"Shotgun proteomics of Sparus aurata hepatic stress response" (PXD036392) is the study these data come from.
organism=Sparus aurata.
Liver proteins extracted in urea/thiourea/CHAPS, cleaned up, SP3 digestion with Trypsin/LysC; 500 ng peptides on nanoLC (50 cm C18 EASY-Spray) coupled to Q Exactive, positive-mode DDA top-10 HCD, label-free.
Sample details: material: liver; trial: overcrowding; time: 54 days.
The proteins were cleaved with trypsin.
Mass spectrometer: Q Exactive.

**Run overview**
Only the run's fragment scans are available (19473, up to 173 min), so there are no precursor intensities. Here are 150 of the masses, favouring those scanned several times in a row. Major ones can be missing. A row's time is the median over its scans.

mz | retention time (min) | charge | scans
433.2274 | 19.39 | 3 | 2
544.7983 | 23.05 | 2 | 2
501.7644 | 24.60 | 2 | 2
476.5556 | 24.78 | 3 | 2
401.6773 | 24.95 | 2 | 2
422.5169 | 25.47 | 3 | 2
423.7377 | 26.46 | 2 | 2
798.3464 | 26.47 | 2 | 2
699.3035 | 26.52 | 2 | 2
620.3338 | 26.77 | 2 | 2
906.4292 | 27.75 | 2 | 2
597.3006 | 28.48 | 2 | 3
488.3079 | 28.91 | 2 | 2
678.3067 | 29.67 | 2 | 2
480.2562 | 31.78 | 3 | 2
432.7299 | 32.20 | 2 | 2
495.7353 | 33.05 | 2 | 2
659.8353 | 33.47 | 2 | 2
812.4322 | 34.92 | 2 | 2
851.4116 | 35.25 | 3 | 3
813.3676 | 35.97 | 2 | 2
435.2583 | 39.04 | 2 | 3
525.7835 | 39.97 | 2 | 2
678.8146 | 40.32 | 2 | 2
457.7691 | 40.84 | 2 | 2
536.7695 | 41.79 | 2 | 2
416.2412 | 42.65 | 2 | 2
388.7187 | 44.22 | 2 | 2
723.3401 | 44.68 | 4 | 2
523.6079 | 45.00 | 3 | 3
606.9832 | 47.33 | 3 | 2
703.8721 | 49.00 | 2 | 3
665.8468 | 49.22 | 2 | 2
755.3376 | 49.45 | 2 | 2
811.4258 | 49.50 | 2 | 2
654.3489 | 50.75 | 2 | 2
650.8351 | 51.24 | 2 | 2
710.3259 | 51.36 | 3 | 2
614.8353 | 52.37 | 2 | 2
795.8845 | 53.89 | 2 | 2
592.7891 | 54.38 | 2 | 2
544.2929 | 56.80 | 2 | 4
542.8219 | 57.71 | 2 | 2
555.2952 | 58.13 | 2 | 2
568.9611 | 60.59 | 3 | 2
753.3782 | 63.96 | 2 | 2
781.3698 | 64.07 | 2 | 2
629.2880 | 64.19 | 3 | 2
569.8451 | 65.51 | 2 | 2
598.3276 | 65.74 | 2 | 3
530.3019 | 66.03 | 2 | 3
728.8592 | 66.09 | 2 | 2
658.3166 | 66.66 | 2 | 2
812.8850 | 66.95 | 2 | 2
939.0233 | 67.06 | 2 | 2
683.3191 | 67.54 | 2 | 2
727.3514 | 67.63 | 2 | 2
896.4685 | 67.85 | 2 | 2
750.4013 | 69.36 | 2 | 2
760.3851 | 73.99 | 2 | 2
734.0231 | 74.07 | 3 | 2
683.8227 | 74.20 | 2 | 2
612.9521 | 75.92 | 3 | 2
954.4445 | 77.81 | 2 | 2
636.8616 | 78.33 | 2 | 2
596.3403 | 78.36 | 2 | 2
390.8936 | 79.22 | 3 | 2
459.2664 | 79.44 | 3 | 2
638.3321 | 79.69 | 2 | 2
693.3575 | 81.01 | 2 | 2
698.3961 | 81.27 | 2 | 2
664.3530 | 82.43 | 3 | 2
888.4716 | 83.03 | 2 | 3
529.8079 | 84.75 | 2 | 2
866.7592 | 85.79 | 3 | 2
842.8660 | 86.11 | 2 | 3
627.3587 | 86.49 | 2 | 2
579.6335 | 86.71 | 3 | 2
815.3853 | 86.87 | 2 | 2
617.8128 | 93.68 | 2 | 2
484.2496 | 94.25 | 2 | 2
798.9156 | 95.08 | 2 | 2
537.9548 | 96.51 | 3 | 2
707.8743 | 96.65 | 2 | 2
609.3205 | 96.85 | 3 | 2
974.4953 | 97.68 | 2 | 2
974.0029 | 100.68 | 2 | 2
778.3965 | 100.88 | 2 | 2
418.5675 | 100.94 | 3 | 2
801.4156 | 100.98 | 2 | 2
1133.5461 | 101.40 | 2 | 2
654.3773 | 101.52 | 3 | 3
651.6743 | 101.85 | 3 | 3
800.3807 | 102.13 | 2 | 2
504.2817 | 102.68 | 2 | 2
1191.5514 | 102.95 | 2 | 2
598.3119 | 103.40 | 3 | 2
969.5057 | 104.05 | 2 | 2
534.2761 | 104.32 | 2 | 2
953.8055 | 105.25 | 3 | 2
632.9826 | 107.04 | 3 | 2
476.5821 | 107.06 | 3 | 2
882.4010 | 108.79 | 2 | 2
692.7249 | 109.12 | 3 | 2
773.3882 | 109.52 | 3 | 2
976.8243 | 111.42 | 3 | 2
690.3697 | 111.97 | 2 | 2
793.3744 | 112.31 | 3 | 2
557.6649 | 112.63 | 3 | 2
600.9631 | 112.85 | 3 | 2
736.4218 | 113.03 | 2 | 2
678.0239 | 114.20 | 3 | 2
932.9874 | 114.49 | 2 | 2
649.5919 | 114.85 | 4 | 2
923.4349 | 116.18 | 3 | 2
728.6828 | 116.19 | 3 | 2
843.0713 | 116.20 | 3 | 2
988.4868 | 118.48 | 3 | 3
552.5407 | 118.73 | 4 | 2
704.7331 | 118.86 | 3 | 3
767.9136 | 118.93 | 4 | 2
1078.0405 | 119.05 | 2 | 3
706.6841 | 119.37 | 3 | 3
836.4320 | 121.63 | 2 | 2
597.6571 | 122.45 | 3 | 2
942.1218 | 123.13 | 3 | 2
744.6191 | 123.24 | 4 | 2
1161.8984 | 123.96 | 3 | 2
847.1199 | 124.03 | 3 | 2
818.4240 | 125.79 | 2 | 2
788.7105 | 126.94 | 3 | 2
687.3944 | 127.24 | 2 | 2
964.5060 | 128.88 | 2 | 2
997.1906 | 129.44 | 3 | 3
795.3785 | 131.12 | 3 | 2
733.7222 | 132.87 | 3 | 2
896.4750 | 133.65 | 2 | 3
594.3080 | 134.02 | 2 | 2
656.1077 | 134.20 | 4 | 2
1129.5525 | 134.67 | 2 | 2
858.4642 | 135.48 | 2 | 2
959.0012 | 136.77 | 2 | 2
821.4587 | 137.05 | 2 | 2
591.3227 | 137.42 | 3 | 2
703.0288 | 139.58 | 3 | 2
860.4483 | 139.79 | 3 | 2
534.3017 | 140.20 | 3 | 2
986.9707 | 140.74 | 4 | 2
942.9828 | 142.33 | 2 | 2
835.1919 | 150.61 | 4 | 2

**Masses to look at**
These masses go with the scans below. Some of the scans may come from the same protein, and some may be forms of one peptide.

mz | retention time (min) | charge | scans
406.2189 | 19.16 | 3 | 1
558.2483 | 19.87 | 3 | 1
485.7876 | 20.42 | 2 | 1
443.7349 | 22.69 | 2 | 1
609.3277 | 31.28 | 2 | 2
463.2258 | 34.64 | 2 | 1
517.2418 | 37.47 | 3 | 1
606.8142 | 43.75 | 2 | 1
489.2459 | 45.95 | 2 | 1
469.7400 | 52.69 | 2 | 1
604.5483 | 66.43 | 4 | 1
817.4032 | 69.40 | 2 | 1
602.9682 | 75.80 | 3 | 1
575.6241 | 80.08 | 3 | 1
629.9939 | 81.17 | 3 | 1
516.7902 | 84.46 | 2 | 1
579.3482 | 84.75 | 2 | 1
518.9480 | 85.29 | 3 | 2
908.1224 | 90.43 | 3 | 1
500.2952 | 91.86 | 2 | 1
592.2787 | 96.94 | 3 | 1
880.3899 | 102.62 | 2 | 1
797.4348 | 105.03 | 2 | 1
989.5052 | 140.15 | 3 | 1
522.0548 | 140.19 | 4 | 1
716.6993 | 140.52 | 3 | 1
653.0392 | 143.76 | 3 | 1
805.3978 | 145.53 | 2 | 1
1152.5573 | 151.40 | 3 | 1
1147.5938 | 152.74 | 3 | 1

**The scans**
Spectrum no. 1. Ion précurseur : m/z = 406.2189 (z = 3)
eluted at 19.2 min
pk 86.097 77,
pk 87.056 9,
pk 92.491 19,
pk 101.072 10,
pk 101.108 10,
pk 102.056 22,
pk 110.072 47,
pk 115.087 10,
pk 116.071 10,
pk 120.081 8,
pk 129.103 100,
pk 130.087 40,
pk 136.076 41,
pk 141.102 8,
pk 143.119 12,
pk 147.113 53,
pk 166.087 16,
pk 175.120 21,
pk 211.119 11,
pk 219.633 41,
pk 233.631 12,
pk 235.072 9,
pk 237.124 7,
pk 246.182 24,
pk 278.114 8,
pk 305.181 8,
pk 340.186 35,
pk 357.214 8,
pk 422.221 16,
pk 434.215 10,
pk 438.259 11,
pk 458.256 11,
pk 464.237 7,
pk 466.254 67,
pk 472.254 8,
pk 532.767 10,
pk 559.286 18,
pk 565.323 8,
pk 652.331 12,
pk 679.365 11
Peak annotations:
y1 147.113
y2 246.182
y5 652.331
b4 466.254
b4++ 233.631
b5 565.323
b6 679.365
b6++ 340.186
y1-H2O 129.103
y1-NH3 130.087
y3-H2O 357.214
b2-NH3 211.119
a4 438.259
int. NY 278.114
immonium N 87.056
immonium K 101.108
immonium E 102.056
immonium H 110.072
immonium Y 136.076
Matches:
#1 ARTHVNYEVK [almost certain, 99%]

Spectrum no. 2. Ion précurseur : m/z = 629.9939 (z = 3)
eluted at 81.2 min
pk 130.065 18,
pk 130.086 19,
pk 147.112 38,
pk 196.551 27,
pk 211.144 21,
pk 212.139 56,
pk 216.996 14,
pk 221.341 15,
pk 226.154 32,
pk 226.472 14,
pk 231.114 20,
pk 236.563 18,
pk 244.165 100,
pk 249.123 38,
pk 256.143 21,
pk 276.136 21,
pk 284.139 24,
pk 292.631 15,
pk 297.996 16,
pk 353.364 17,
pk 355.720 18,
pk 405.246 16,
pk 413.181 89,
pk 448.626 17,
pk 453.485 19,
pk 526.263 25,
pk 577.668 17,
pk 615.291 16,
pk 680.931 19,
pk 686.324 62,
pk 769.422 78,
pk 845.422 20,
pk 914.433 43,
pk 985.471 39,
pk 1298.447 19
Peak annotations:
y1 147.112
y2 244.165
y6 769.422
b2 276.136
y1-NH3 130.086
y2-H2O 226.154
b2-CH4SO 212.139
int. PWE 413.181
int. PWEI 526.263
Matches:
#1 KM(ox)PLKDDFQPWEIPK [highly likely, 90%]

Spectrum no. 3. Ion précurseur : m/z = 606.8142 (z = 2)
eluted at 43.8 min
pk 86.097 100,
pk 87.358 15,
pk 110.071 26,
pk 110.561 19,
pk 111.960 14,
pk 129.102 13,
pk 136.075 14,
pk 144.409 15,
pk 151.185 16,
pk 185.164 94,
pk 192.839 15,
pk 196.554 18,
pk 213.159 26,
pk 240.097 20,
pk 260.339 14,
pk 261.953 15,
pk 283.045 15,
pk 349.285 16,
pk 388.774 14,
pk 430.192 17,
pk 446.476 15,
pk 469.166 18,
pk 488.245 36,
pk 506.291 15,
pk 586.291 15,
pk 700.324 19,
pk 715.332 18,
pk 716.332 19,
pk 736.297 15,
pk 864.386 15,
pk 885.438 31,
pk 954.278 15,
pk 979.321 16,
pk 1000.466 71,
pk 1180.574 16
Peak annotations:
y4 430.192
y5 586.291
y6 715.332
y8 885.438
y9 1000.466
b2 213.159
a2 185.164
immonium L/I 86.097
Matches:
#1 VIDGLERPGEQ [almost certain, 99%]

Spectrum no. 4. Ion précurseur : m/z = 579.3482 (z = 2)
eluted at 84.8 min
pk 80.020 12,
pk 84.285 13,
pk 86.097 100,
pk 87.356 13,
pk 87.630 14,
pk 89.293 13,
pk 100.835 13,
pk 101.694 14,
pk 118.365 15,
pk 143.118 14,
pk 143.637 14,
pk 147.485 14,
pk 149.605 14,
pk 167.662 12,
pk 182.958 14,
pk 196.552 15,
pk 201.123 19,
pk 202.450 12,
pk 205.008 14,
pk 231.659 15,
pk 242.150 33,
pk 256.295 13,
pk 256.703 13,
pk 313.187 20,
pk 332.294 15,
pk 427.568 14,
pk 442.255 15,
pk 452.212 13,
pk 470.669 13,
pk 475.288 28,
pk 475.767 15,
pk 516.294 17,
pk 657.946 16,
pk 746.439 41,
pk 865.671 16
Peak annotations:
y5 475.288
y8 746.439
b3 242.150
b4 313.187
immonium L/I 86.097
Matches:
#1 AGIAVTVAGLTGK [highly likely, 90%]

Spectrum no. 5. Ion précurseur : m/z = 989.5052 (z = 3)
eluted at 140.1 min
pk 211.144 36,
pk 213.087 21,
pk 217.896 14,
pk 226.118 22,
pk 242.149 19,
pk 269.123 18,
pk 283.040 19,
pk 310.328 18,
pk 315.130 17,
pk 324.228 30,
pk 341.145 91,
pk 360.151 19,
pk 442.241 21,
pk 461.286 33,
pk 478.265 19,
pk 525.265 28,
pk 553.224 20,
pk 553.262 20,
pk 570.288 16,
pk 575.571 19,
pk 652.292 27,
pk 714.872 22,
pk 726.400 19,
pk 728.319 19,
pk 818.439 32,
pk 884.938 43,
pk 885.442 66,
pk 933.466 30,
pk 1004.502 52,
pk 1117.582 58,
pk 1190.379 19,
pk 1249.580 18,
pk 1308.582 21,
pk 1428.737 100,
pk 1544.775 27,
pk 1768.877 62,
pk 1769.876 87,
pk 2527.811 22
Peak annotations:
y3 461.286
y6 818.439
y7 933.466
y8 1004.502
y9 1117.582
y12 1428.737
y12++ 714.872
y15 1768.877
y15++ 884.938
b4 360.151
b6 570.288
b6-NH3 553.262
int. GNP 269.123
int. PIL 324.228
int. PQD 341.145
int. PQDPD 553.224
int. PQDPDV 652.292
y15++ M+1 885.442
y15 M+1 1769.876
Matches:
#1 STGNPILLDSSIPQDPDVLADVEEWKK [highly likely, 90%]

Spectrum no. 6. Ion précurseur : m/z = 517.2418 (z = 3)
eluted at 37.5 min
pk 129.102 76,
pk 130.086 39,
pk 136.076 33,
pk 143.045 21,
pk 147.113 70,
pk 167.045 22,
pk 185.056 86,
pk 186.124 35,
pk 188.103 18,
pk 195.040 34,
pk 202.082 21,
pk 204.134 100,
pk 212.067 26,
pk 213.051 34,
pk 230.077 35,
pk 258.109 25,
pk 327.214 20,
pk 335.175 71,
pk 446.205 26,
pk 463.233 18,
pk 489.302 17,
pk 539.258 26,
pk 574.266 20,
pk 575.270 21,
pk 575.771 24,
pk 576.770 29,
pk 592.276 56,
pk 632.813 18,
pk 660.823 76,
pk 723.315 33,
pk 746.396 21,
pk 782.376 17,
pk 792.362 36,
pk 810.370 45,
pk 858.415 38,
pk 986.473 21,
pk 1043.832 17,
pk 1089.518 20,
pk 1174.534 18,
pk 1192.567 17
Peak annotations:
y1 147.113
y2 204.134
y3 335.175
y4 463.233
y5 592.276
y6 723.315
y10++ 575.771
y12++ 660.823
b2 230.077
y1-H2O 129.102
y1-NH3 130.086
y2-H2O 186.124
y4-NH3 446.205
y5-H2O 574.266
b2-H2O 212.067
b2-NH3 213.051
b5-NH3 539.258
b8-NH3 810.370
a2 202.082
int. EQ 258.109
int. GIR 327.214
Matches:
#1 DNGIRPSSMEQMGK [almost certain, 99%]

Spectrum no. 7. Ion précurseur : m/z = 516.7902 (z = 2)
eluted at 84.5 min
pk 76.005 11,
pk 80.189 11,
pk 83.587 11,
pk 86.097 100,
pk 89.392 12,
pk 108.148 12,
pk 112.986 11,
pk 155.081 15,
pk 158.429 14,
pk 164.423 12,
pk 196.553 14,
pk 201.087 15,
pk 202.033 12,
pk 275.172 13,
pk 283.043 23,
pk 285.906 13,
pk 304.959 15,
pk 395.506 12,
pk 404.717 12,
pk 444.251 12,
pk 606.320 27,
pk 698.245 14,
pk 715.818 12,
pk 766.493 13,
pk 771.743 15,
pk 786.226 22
Peak annotations:
y3 275.172
y6 606.320
b2 201.087
immonium L/I 86.097
Matches:
#1 EALLPFSAGK [highly likely, 90%]

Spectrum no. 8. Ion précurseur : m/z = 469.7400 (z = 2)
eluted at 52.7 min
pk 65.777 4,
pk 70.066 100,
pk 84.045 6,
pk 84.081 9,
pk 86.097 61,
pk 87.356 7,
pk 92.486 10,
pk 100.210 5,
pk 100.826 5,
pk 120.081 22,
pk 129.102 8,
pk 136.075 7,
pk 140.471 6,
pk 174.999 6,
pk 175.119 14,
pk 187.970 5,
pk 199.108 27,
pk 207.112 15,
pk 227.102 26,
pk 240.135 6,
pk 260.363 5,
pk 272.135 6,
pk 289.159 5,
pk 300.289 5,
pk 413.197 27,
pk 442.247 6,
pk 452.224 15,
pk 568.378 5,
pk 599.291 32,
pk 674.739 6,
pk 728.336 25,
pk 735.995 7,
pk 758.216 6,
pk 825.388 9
Peak annotations:
y1 175.119
y2 289.159
y3 452.224
y4 599.291
y5 728.336
y6 825.388
y6++ 413.197
y2-NH3 272.135
int. PE-CO 199.108
int. PE 227.102
immonium P 70.066
immonium E-H2O 84.045
immonium L/I 86.097
immonium F 120.081
immonium Y 136.075
Matches:
#1 IPEFYNR [almost certain, 99%]

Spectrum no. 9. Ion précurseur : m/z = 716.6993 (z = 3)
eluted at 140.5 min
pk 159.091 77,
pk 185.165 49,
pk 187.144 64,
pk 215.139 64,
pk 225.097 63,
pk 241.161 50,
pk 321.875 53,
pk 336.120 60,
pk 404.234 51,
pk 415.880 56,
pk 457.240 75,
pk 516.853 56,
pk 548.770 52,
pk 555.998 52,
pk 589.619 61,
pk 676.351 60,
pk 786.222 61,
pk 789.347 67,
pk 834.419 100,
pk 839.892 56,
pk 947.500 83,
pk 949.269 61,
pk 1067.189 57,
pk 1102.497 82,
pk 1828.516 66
Peak annotations:
y6 676.351
y8 834.419
y9 947.500
b6 457.240
immonium W 159.091
Matches:
#1 AASGAVLSSGDWVLSAEELASK [about even, 60%]

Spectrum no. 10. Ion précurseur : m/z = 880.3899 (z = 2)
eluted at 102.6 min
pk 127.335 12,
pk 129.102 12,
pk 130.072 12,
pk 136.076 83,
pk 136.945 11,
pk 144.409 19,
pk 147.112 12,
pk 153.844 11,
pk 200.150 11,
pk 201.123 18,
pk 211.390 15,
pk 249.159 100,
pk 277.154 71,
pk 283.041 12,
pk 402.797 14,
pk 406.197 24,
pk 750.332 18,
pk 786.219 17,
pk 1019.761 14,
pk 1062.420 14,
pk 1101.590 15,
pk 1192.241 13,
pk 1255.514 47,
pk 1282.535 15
Peak annotations:
y1 147.112
y6 750.332
y11 1255.514
b2 277.154
b3 406.197
y1-H2O 129.102
a2 249.159
immonium Y 136.076
Matches:
#1 YLEVGGDEFDEEVMK [highly likely, 90%]

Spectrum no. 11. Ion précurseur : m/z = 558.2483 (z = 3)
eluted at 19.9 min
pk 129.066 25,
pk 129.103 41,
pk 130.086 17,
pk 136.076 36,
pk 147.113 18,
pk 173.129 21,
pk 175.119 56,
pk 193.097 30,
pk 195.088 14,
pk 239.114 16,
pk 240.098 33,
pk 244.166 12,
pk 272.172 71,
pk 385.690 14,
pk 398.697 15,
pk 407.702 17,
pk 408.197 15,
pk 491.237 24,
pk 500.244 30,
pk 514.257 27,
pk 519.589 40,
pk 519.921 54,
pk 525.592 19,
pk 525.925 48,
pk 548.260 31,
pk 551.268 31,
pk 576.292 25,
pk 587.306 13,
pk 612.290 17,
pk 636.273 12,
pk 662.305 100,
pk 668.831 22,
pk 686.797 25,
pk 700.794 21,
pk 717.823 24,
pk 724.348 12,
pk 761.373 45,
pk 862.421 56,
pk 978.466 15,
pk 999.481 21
Peak annotations:
y1 175.119
y2 272.172
y9 978.466
b12++ 636.273
b13++ 700.794
y13-NH3++ 717.823
a2 193.097
immonium Y 136.076
Matches:
#1 GYSDRDSYGGGREPR picked at isotope +1 [about even, 45%]

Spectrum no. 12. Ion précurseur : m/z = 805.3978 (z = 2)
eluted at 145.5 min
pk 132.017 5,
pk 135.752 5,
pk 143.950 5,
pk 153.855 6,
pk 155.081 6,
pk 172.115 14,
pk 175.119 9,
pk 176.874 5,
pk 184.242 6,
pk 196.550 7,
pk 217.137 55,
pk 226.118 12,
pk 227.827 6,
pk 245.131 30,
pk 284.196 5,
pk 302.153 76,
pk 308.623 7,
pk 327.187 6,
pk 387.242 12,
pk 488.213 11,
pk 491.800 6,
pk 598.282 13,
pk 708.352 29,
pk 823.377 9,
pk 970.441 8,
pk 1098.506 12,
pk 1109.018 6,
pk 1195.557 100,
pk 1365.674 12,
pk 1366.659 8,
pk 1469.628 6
Peak annotations:
y1 175.119
y6 708.352
y7 823.377
y8 970.441
y10 1098.506
y11 1195.557
y11++ 598.282
y13 1365.674
b2 245.131
b3 302.153
a2 217.137
int. PG 155.081
int. PGA 226.118
int. IGL 284.196
int. PGAFD 488.213
Matches:
#1 MIGLPGAFDMMLTGR [almost certain, 99%]

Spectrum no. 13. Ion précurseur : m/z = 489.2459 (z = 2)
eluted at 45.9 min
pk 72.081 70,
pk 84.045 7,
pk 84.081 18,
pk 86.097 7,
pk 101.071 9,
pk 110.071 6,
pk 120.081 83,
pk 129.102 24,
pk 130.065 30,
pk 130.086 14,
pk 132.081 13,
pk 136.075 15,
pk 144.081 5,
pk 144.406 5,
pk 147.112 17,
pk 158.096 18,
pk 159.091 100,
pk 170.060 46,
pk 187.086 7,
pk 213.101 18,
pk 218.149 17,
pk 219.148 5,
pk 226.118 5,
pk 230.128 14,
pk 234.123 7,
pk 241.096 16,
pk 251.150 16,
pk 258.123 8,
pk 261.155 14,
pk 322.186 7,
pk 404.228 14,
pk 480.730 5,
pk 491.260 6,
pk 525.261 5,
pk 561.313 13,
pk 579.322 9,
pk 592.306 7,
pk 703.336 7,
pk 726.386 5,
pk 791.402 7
Peak annotations:
y1 147.112
y2 218.149
y3 404.228
y4 491.260
y5 592.306
y7 791.402
b2 258.123
y1-H2O 129.102
y1-NH3 130.086
y6-NH3 703.336
a2 230.128
precursor-NH3++ 480.730
immonium Q-NH3 84.045
immonium K-NH3 84.081
immonium Q 101.071
immonium W 159.091
Matches:
#1 WAQTSWAK [almost certain, 99%]

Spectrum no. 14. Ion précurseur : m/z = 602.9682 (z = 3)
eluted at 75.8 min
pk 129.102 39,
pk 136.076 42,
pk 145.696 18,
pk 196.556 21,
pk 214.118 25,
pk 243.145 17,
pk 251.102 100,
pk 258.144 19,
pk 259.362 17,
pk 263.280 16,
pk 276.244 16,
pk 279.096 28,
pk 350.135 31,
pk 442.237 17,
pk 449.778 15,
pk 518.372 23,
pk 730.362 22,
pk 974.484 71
Peak annotations:
y6 730.362
y8 974.484
b2 279.096
b3 350.135
y1-H2O 129.102
y2-H2O 258.144
a2 251.102
int. VN 214.118
int. NK 243.145
immonium Y 136.076
Matches:
#1 DYAAAVNKPFPEIDEK [highly likely, 90%]

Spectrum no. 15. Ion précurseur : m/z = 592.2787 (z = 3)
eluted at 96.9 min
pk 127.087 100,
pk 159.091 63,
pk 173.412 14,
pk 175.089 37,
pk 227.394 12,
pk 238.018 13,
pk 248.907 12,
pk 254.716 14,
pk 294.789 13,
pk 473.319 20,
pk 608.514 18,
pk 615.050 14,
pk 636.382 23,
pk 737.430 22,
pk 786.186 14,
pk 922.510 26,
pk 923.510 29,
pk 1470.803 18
Peak annotations:
y4 473.319
y5 636.382
y6 737.430
y8 922.510
a2 175.089
immonium W 159.091
y8 M+1 923.510
Matches:
#1 AMDSDWFGQTYLGRK [highly likely, 90%]

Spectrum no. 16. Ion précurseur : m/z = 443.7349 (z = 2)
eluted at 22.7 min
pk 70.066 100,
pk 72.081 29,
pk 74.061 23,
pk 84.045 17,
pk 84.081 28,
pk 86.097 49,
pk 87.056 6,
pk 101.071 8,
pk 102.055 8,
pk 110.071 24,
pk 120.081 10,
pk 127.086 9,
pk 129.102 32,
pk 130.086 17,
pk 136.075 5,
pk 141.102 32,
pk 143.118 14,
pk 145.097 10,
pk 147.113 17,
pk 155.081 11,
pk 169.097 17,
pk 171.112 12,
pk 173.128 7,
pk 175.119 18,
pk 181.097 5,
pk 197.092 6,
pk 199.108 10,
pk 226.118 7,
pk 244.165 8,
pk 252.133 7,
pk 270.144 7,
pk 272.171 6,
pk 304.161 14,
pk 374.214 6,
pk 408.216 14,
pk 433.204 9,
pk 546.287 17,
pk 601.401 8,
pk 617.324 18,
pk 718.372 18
Peak annotations:
y1 175.119
y2 304.161
y3 433.204
y4 546.287
y5 617.324
y6 718.372
y7++ 408.216
b2 169.097
b3 270.144
b3-H2O 252.133
a2 141.102
int. PT-CO 171.112
int. PT-H2O 181.097
int. PT 199.108
immonium P 70.066
immonium T 74.061
immonium E-H2O 84.045
immonium L/I 86.097
immonium E 102.055
Matches:
#1 APTALEER [almost certain, 99%]

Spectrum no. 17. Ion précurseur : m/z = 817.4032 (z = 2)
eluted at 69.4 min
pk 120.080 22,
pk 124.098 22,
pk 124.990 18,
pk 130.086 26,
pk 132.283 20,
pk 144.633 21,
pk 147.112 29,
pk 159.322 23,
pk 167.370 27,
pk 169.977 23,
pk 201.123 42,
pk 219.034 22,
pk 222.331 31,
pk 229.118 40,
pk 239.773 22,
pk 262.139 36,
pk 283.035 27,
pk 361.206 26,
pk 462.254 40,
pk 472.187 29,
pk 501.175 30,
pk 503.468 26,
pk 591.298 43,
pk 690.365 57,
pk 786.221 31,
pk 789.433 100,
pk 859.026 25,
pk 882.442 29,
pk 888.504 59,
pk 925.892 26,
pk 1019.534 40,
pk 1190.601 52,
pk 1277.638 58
Peak annotations:
y1 147.112
y2 262.139
y3 361.206
y4 462.254
y5 591.298
y6 690.365
y7 789.433
y8 888.504
y9 1019.534
y11 1190.601
y12 1277.638
b2 229.118
y1-NH3 130.086
a2 201.123
Matches:
#1 IDQSGNMVVVETVDK [highly likely, 90%]

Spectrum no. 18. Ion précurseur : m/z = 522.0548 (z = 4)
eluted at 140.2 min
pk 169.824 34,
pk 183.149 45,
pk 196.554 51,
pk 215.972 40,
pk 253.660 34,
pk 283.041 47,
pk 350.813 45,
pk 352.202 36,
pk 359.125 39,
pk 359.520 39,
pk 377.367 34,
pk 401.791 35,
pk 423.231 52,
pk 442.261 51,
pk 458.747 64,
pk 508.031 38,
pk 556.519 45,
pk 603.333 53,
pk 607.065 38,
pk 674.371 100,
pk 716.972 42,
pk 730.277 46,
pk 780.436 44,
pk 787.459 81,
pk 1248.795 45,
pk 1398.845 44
Peak annotations:
y4 603.333
y5 674.371
y6 787.459
Matches:
#1 LGLPPILTHADAVLANWRK [about even, 60%]

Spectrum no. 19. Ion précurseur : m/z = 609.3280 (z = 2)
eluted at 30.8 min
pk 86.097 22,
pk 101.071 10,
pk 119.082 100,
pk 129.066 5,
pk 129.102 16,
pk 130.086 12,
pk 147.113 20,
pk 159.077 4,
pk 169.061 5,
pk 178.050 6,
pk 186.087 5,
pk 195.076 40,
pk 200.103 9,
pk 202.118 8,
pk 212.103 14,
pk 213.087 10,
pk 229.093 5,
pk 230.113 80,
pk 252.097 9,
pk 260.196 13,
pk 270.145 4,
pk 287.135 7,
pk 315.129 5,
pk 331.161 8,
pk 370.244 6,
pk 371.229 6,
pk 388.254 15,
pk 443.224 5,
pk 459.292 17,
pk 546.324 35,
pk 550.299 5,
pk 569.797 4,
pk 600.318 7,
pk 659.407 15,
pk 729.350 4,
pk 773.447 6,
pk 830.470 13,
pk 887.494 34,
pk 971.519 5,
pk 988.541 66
Peak annotations:
y1 147.113
y2 260.196
y3 388.254
y4 459.292
y5 546.324
y6 659.407
y7 773.447
y8 830.470
y9 887.494
y10 988.541
b2 230.113
b3 331.161
y1-H2O 129.102
y1-NH3 130.086
y3-H2O 370.244
y3-NH3 371.229
y10-NH3 971.519
b2-H2O 212.103
b2-NH3 213.087
a2 202.118
precursor-H2O++ 600.318
int. TG 159.077
int. AQ 200.103
int. GGN 229.093
int. QTG 287.135
immonium L/I 86.097
immonium Q 101.071
Matches:
#1 TQTGGNLSAQLK [almost certain, 99%]

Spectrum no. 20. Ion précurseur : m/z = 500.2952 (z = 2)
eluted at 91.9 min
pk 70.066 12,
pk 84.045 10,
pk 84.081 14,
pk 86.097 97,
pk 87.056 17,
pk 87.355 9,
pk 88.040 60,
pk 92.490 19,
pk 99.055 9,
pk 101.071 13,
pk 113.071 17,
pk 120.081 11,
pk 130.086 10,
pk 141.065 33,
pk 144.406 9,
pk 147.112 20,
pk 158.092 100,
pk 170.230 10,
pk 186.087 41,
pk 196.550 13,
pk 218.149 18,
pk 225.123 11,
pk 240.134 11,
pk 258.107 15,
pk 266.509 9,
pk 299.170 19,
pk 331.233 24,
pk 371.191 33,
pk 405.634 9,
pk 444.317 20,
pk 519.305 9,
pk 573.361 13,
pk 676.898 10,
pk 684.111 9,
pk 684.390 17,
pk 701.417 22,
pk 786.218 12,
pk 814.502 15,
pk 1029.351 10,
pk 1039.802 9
Peak annotations:
y1 147.112
y2 218.149
y3 331.233
y4 444.317
y5 573.361
y6 701.417
y7 814.502
b2 186.087
b3 299.170
y1-NH3 130.086
y6-NH3 684.390
a1 87.056
a2 158.092
int. QE 258.107
int. LQE 371.191
immonium E-H2O 84.045
immonium K-NH3 84.081
immonium L/I 86.097
immonium Q 101.071
Matches:
#1 NALQELLAK [almost certain, 99%]

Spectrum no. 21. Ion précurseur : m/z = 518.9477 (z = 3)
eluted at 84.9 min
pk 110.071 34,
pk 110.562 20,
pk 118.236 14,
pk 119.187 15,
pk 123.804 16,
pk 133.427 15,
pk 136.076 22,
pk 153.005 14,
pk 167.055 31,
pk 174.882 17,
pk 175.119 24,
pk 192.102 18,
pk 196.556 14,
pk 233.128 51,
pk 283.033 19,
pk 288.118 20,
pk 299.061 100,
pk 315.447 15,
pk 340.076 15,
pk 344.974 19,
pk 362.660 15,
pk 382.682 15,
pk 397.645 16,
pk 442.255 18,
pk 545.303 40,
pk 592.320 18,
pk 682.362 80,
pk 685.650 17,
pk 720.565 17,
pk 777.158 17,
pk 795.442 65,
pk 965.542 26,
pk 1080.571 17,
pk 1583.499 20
Peak annotations:
y1 175.119
y4 545.303
y5 682.362
y6 795.442
y8 965.542
y9 1080.571
int. TDA 288.118
immonium H 110.071
immonium Y 136.076
Matches:
#1 LPYTDAVIHEIQR [almost certain, 99%]

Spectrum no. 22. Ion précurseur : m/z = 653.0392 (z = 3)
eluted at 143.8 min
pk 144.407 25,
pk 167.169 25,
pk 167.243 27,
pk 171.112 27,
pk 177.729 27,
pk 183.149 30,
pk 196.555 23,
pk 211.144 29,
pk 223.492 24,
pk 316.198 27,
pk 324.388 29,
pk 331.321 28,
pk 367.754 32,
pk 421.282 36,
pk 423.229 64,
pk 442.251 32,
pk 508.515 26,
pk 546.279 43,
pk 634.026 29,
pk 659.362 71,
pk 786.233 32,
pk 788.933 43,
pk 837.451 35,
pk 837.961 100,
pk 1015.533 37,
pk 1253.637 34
Peak annotations:
y4 546.279
y5 659.362
y9 1015.533
y11 1253.637
y14++ 788.933
y15++ 837.451
b2 171.112
int. LPPI 421.282
Matches:
#1 LGLPPILTHADAVLANWR [highly likely, 90%]

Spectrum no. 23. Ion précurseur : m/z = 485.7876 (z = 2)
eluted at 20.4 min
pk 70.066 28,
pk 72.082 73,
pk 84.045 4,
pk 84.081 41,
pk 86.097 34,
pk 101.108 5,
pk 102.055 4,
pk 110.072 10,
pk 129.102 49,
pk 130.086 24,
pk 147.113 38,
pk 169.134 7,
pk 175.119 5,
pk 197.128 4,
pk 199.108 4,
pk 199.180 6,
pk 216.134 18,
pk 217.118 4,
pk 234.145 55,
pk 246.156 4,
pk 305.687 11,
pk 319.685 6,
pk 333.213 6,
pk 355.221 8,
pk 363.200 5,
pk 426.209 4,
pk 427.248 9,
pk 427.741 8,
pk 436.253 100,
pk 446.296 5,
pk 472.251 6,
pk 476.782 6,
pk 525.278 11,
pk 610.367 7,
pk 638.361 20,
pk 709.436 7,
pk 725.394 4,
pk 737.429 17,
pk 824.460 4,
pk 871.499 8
Peak annotations:
y1 147.113
y2 234.145
y3 333.213
y4 446.296
y8 871.499
y8++ 436.253
b2 197.128
b5 525.278
b6 638.361
b6++ 319.685
b7 737.429
b8 824.460
y1-H2O 129.102
y1-NH3 130.086
y2-H2O 216.134
y2-NH3 217.118
y8-H2O++ 427.248
y8-NH3++ 427.741
a2 169.134
a6 610.367
a7 709.436
precursor-H2O++ 476.782
int. PGRD 426.209
immonium P 70.066
immonium V 72.082
immonium K-NH3 84.081
immonium L/I 86.097
immonium K 101.108
Matches:
#1 VPGRDIVSK [almost certain, 99%]

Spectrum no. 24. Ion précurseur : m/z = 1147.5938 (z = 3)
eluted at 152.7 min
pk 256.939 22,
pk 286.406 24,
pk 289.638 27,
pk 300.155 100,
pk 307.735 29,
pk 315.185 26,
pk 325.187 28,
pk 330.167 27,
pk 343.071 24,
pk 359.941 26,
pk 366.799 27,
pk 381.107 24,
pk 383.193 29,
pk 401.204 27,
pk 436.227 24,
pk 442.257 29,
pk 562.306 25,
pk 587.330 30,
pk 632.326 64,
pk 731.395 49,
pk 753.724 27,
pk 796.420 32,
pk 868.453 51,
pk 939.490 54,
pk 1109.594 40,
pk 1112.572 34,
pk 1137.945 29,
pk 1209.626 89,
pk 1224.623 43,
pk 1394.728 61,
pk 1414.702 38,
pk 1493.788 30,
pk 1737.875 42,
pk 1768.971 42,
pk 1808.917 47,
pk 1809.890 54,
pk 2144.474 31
Peak annotations:
y6 632.326
y7 731.395
y8 868.453
y9 939.490
y11 1109.594
y12 1224.623
y14 1394.728
y15 1493.788
y17 1737.875
y18 1808.917
y25++ 1209.626
b3 300.155
int. PVGA 325.187
int. DALT 401.204
Matches:
#1 LDALTTGFGFPVGAATLADEVGIDVAAHVAEDLGK [highly likely, 85%]

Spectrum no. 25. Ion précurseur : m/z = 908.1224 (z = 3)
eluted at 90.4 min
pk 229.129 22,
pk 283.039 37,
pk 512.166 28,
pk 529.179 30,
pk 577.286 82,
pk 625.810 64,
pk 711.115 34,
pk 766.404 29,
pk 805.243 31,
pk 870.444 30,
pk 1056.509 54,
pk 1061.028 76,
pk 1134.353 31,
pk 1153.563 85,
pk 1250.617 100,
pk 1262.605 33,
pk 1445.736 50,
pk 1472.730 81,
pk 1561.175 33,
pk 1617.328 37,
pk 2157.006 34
Peak annotations:
y10 1056.509
y11 1153.563
y11++ 577.286
y12 1250.617
y12++ 625.810
b11 1262.605
b13 1472.730
y2-NH3 229.129
Matches:
#1 LSSSIDPYDRQPLPPPSSAAAYYAR [about even, 60%]

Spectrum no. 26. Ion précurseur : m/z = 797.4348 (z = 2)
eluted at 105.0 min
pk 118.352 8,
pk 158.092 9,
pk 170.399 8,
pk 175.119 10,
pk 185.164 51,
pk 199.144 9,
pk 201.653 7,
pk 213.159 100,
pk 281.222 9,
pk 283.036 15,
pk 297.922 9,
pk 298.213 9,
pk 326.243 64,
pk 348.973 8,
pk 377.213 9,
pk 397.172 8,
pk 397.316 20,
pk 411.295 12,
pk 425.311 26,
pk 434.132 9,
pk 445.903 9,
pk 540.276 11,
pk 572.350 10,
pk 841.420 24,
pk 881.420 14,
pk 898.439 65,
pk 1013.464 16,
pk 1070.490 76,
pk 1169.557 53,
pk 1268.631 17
Peak annotations:
y1 175.119
y3 377.213
y4 540.276
y7 841.420
y8 898.439
y9 1013.464
y10 1070.490
y11 1169.557
y12 1268.631
b2 213.159
b3 326.243
b4 425.311
y1-NH3 158.092
y8-NH3 881.420
a2 185.164
a4 397.316
int. VV 199.144
Matches:
#1 VIIVVGDGPGFYTTR [almost certain, 99%]

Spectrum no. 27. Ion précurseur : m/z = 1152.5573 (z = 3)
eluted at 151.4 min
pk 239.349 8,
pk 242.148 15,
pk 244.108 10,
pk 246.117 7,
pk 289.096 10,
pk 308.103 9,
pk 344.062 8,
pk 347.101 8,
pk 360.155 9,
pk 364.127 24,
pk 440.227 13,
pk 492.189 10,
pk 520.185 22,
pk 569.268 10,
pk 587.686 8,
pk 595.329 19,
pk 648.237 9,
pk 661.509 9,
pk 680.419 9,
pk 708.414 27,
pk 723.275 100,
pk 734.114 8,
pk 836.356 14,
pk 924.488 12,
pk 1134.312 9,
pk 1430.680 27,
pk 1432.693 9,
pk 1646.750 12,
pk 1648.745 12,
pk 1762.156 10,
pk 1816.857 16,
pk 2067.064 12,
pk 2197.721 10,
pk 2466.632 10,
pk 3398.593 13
Peak annotations:
y3 364.127
y6 723.275
y7 836.356
y12 1430.680
y14 1646.750
y16 1816.857
b2 242.148
y3-NH3 347.101
b5-NH3 569.268
int. GW 244.108
int. C(cam)Q 289.096
int. FC(cam) 308.103
int. PDF 360.155
int. PDFC(cam) 520.185
int. PNRLN 595.329
int. PNRLNL 708.414
Matches:
#1 QLGWTMTSFFNNVIGITDPNRLNLPDFC(cam)QG [about even, 60%]

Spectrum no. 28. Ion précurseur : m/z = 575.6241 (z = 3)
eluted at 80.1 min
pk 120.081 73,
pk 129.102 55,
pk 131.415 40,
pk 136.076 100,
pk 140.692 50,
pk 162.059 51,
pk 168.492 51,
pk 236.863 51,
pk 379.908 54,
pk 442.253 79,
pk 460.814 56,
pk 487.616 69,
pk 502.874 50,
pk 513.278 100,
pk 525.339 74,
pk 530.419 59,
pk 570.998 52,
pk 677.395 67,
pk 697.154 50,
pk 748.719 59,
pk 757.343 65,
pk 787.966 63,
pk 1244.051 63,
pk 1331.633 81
Peak annotations:
y6 677.395
b5 513.278
b7 757.343
y1-H2O 129.102
immonium F 120.081
immonium Y 136.076
Matches:
#1 RAGLDEDQYAQFLAK [about even, 60%]

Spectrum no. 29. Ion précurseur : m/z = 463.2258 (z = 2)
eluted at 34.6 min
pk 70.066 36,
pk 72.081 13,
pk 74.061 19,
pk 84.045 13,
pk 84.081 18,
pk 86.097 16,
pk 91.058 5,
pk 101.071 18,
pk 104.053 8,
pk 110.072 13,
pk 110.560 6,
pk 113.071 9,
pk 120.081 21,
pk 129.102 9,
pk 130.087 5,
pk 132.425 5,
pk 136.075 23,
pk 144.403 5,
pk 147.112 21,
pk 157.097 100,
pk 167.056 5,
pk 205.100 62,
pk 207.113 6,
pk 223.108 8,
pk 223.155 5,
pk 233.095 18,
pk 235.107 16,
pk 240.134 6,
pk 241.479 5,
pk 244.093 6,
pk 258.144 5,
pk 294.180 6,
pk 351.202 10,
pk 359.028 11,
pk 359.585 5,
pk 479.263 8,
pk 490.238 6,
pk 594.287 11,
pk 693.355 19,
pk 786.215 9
Peak annotations:
y1 147.112
y2 294.180
y3 351.202
y4 479.263
y4++ 240.134
y5 594.287
y6 693.355
b2 233.095
y1-H2O 129.102
y1-NH3 130.087
a1 74.061
a2 205.100
immonium V 72.081
immonium Q-NH3 84.045
immonium K-NH3 84.081
immonium Q 101.071
immonium M 104.053
immonium F 120.081
Matches:
#1 TMVDQGFK [almost certain, 99%]

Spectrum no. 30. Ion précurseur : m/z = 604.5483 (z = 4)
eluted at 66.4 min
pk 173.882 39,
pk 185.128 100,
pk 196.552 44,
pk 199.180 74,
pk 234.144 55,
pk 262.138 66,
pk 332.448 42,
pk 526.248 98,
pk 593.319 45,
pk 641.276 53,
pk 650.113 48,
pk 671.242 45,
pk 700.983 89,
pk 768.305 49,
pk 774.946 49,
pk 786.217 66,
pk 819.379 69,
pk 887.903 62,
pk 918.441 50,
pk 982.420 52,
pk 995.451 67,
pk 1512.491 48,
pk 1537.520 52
Peak annotations:
y2 262.138
y4 526.248
y5 641.276
y13++ 819.379
y14++ 887.903
y17++ 995.451
b2 185.128
Matches:
#1 LALQSGAHLAFNHREEDYTDK [highly likely, 90%]

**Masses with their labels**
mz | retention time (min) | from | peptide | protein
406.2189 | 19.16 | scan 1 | ARTHVNYEVK | HADHA
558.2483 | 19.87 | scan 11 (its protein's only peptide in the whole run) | GYSDRDSYGGGREPR picked at isotope +1 (only a guess) | rbmx, if the peptide is right (rests on one peptide)
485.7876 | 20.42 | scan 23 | VPGRDIVSK | HADHB
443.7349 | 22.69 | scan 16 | APTALEER | ido1
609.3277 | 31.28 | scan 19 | TQTGGNLSAQLK | CELA1
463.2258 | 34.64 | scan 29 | TMVDQGFK | HADHA
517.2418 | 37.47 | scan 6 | DNGIRPSSMEQMGK | HADHB
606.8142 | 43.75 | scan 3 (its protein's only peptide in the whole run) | VIDGLERPGEQ | BRI3BP (rests on one peptide)
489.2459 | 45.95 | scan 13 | WAQTSWAK | RPL14
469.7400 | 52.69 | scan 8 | IPEFYNR | ASS1
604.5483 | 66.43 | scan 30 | LALQSGAHLAFNHREEDYTDK | CRYZ
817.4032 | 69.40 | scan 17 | IDQSGNMVVVETVDK | mao
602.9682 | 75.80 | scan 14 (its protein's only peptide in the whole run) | DYAAAVNKPFPEIDEK | Cytosolic phospholipase A2 gamma-like (A0A671V3E2) (rests on one peptide)
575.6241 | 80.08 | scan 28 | RAGLDEDQYAQFLAK (uncertain) | Zgc:101858 (A0A671XMP5), if the peptide is right
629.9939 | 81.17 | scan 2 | KM(ox)PLKDDFQPWEIPK | Ependymin-2-like (A0A671U347)
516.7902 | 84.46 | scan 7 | EALLPFSAGK | Cytochrome P450, family 2, subfamily N, polypeptide 13 (A0A671VYZ4)
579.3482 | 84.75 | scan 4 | AGIAVTVAGLTGK | PARK7
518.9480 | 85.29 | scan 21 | LPYTDAVIHEIQR | Cytochrome P450, family 2, subfamily N, polypeptide 13 (A0A671VYZ4)
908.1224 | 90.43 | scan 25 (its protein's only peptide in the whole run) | LSSSIDPYDRQPLPPPSSAAAYYAR (uncertain) | RNA-binding protein 14 (A0A671VF54), if the peptide is right (rests on one peptide)
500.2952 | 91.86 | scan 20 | NALQELLAK | RPS25
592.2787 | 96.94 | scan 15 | AMDSDWFGQTYLGRK | HADHB
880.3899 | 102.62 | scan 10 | YLEVGGDEFDEEVMK | PPID
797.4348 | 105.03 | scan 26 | VIIVVGDGPGFYTTR | HADHA
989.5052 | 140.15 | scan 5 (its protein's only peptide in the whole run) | STGNPILLDSSIPQDPDVLADVEEWKK | NT5E (rests on one peptide)
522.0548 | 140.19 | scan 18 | LGLPPILTHADAVLANWRK (uncertain) | ido1, if the peptide is right
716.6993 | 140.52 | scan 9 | AASGAVLSSGDWVLSAEELASK (uncertain) | KYAT1, if the peptide is right
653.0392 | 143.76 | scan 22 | LGLPPILTHADAVLANWR | ido1
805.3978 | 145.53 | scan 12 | MIGLPGAFDMMLTGR | HADHA
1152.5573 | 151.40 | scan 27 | QLGWTMTSFFNNVIGITDPNRLNLPDFC(cam)QG (uncertain) | Ependymin-2-like (A0A671U347), if the peptide is right
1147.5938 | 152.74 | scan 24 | LDALTTGFGFPVGAATLADEVGIDVAAHVAEDLGK | HADHA

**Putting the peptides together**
- Scans 1, 12, 24, 26 and 29: 5 peptides of Trifunctional enzyme subunit alpha, mitochondrial (HADHA, A0A671Z208). These scans cover residues 37-46, 191-205, 535-549, 571-605 and 621-628 of its 763 residues.
- Scans 6, 15 and 23: 3 peptides of Trifunctional enzyme subunit beta, mitochondrial (HADHB, A0A671VLM2). These scans cover residues 278-300 and 401-415 of its 483 residues.
- Scans 7 and 21: 2 peptides of Cytochrome P450, family 2, subfamily N, polypeptide 13 (LOC115592003, A0A671VYZ4). These scans cover residues 355-367 and 433-442 of its 498 residues.
- Scans 16 and 22: 2 peptides of Indoleamine 2,3-dioxygenase 1 (ido1, A0A671VJC2). These scans cover residues 117-134 and 375-382 of its 416 residues. Scan 18 may belong here too.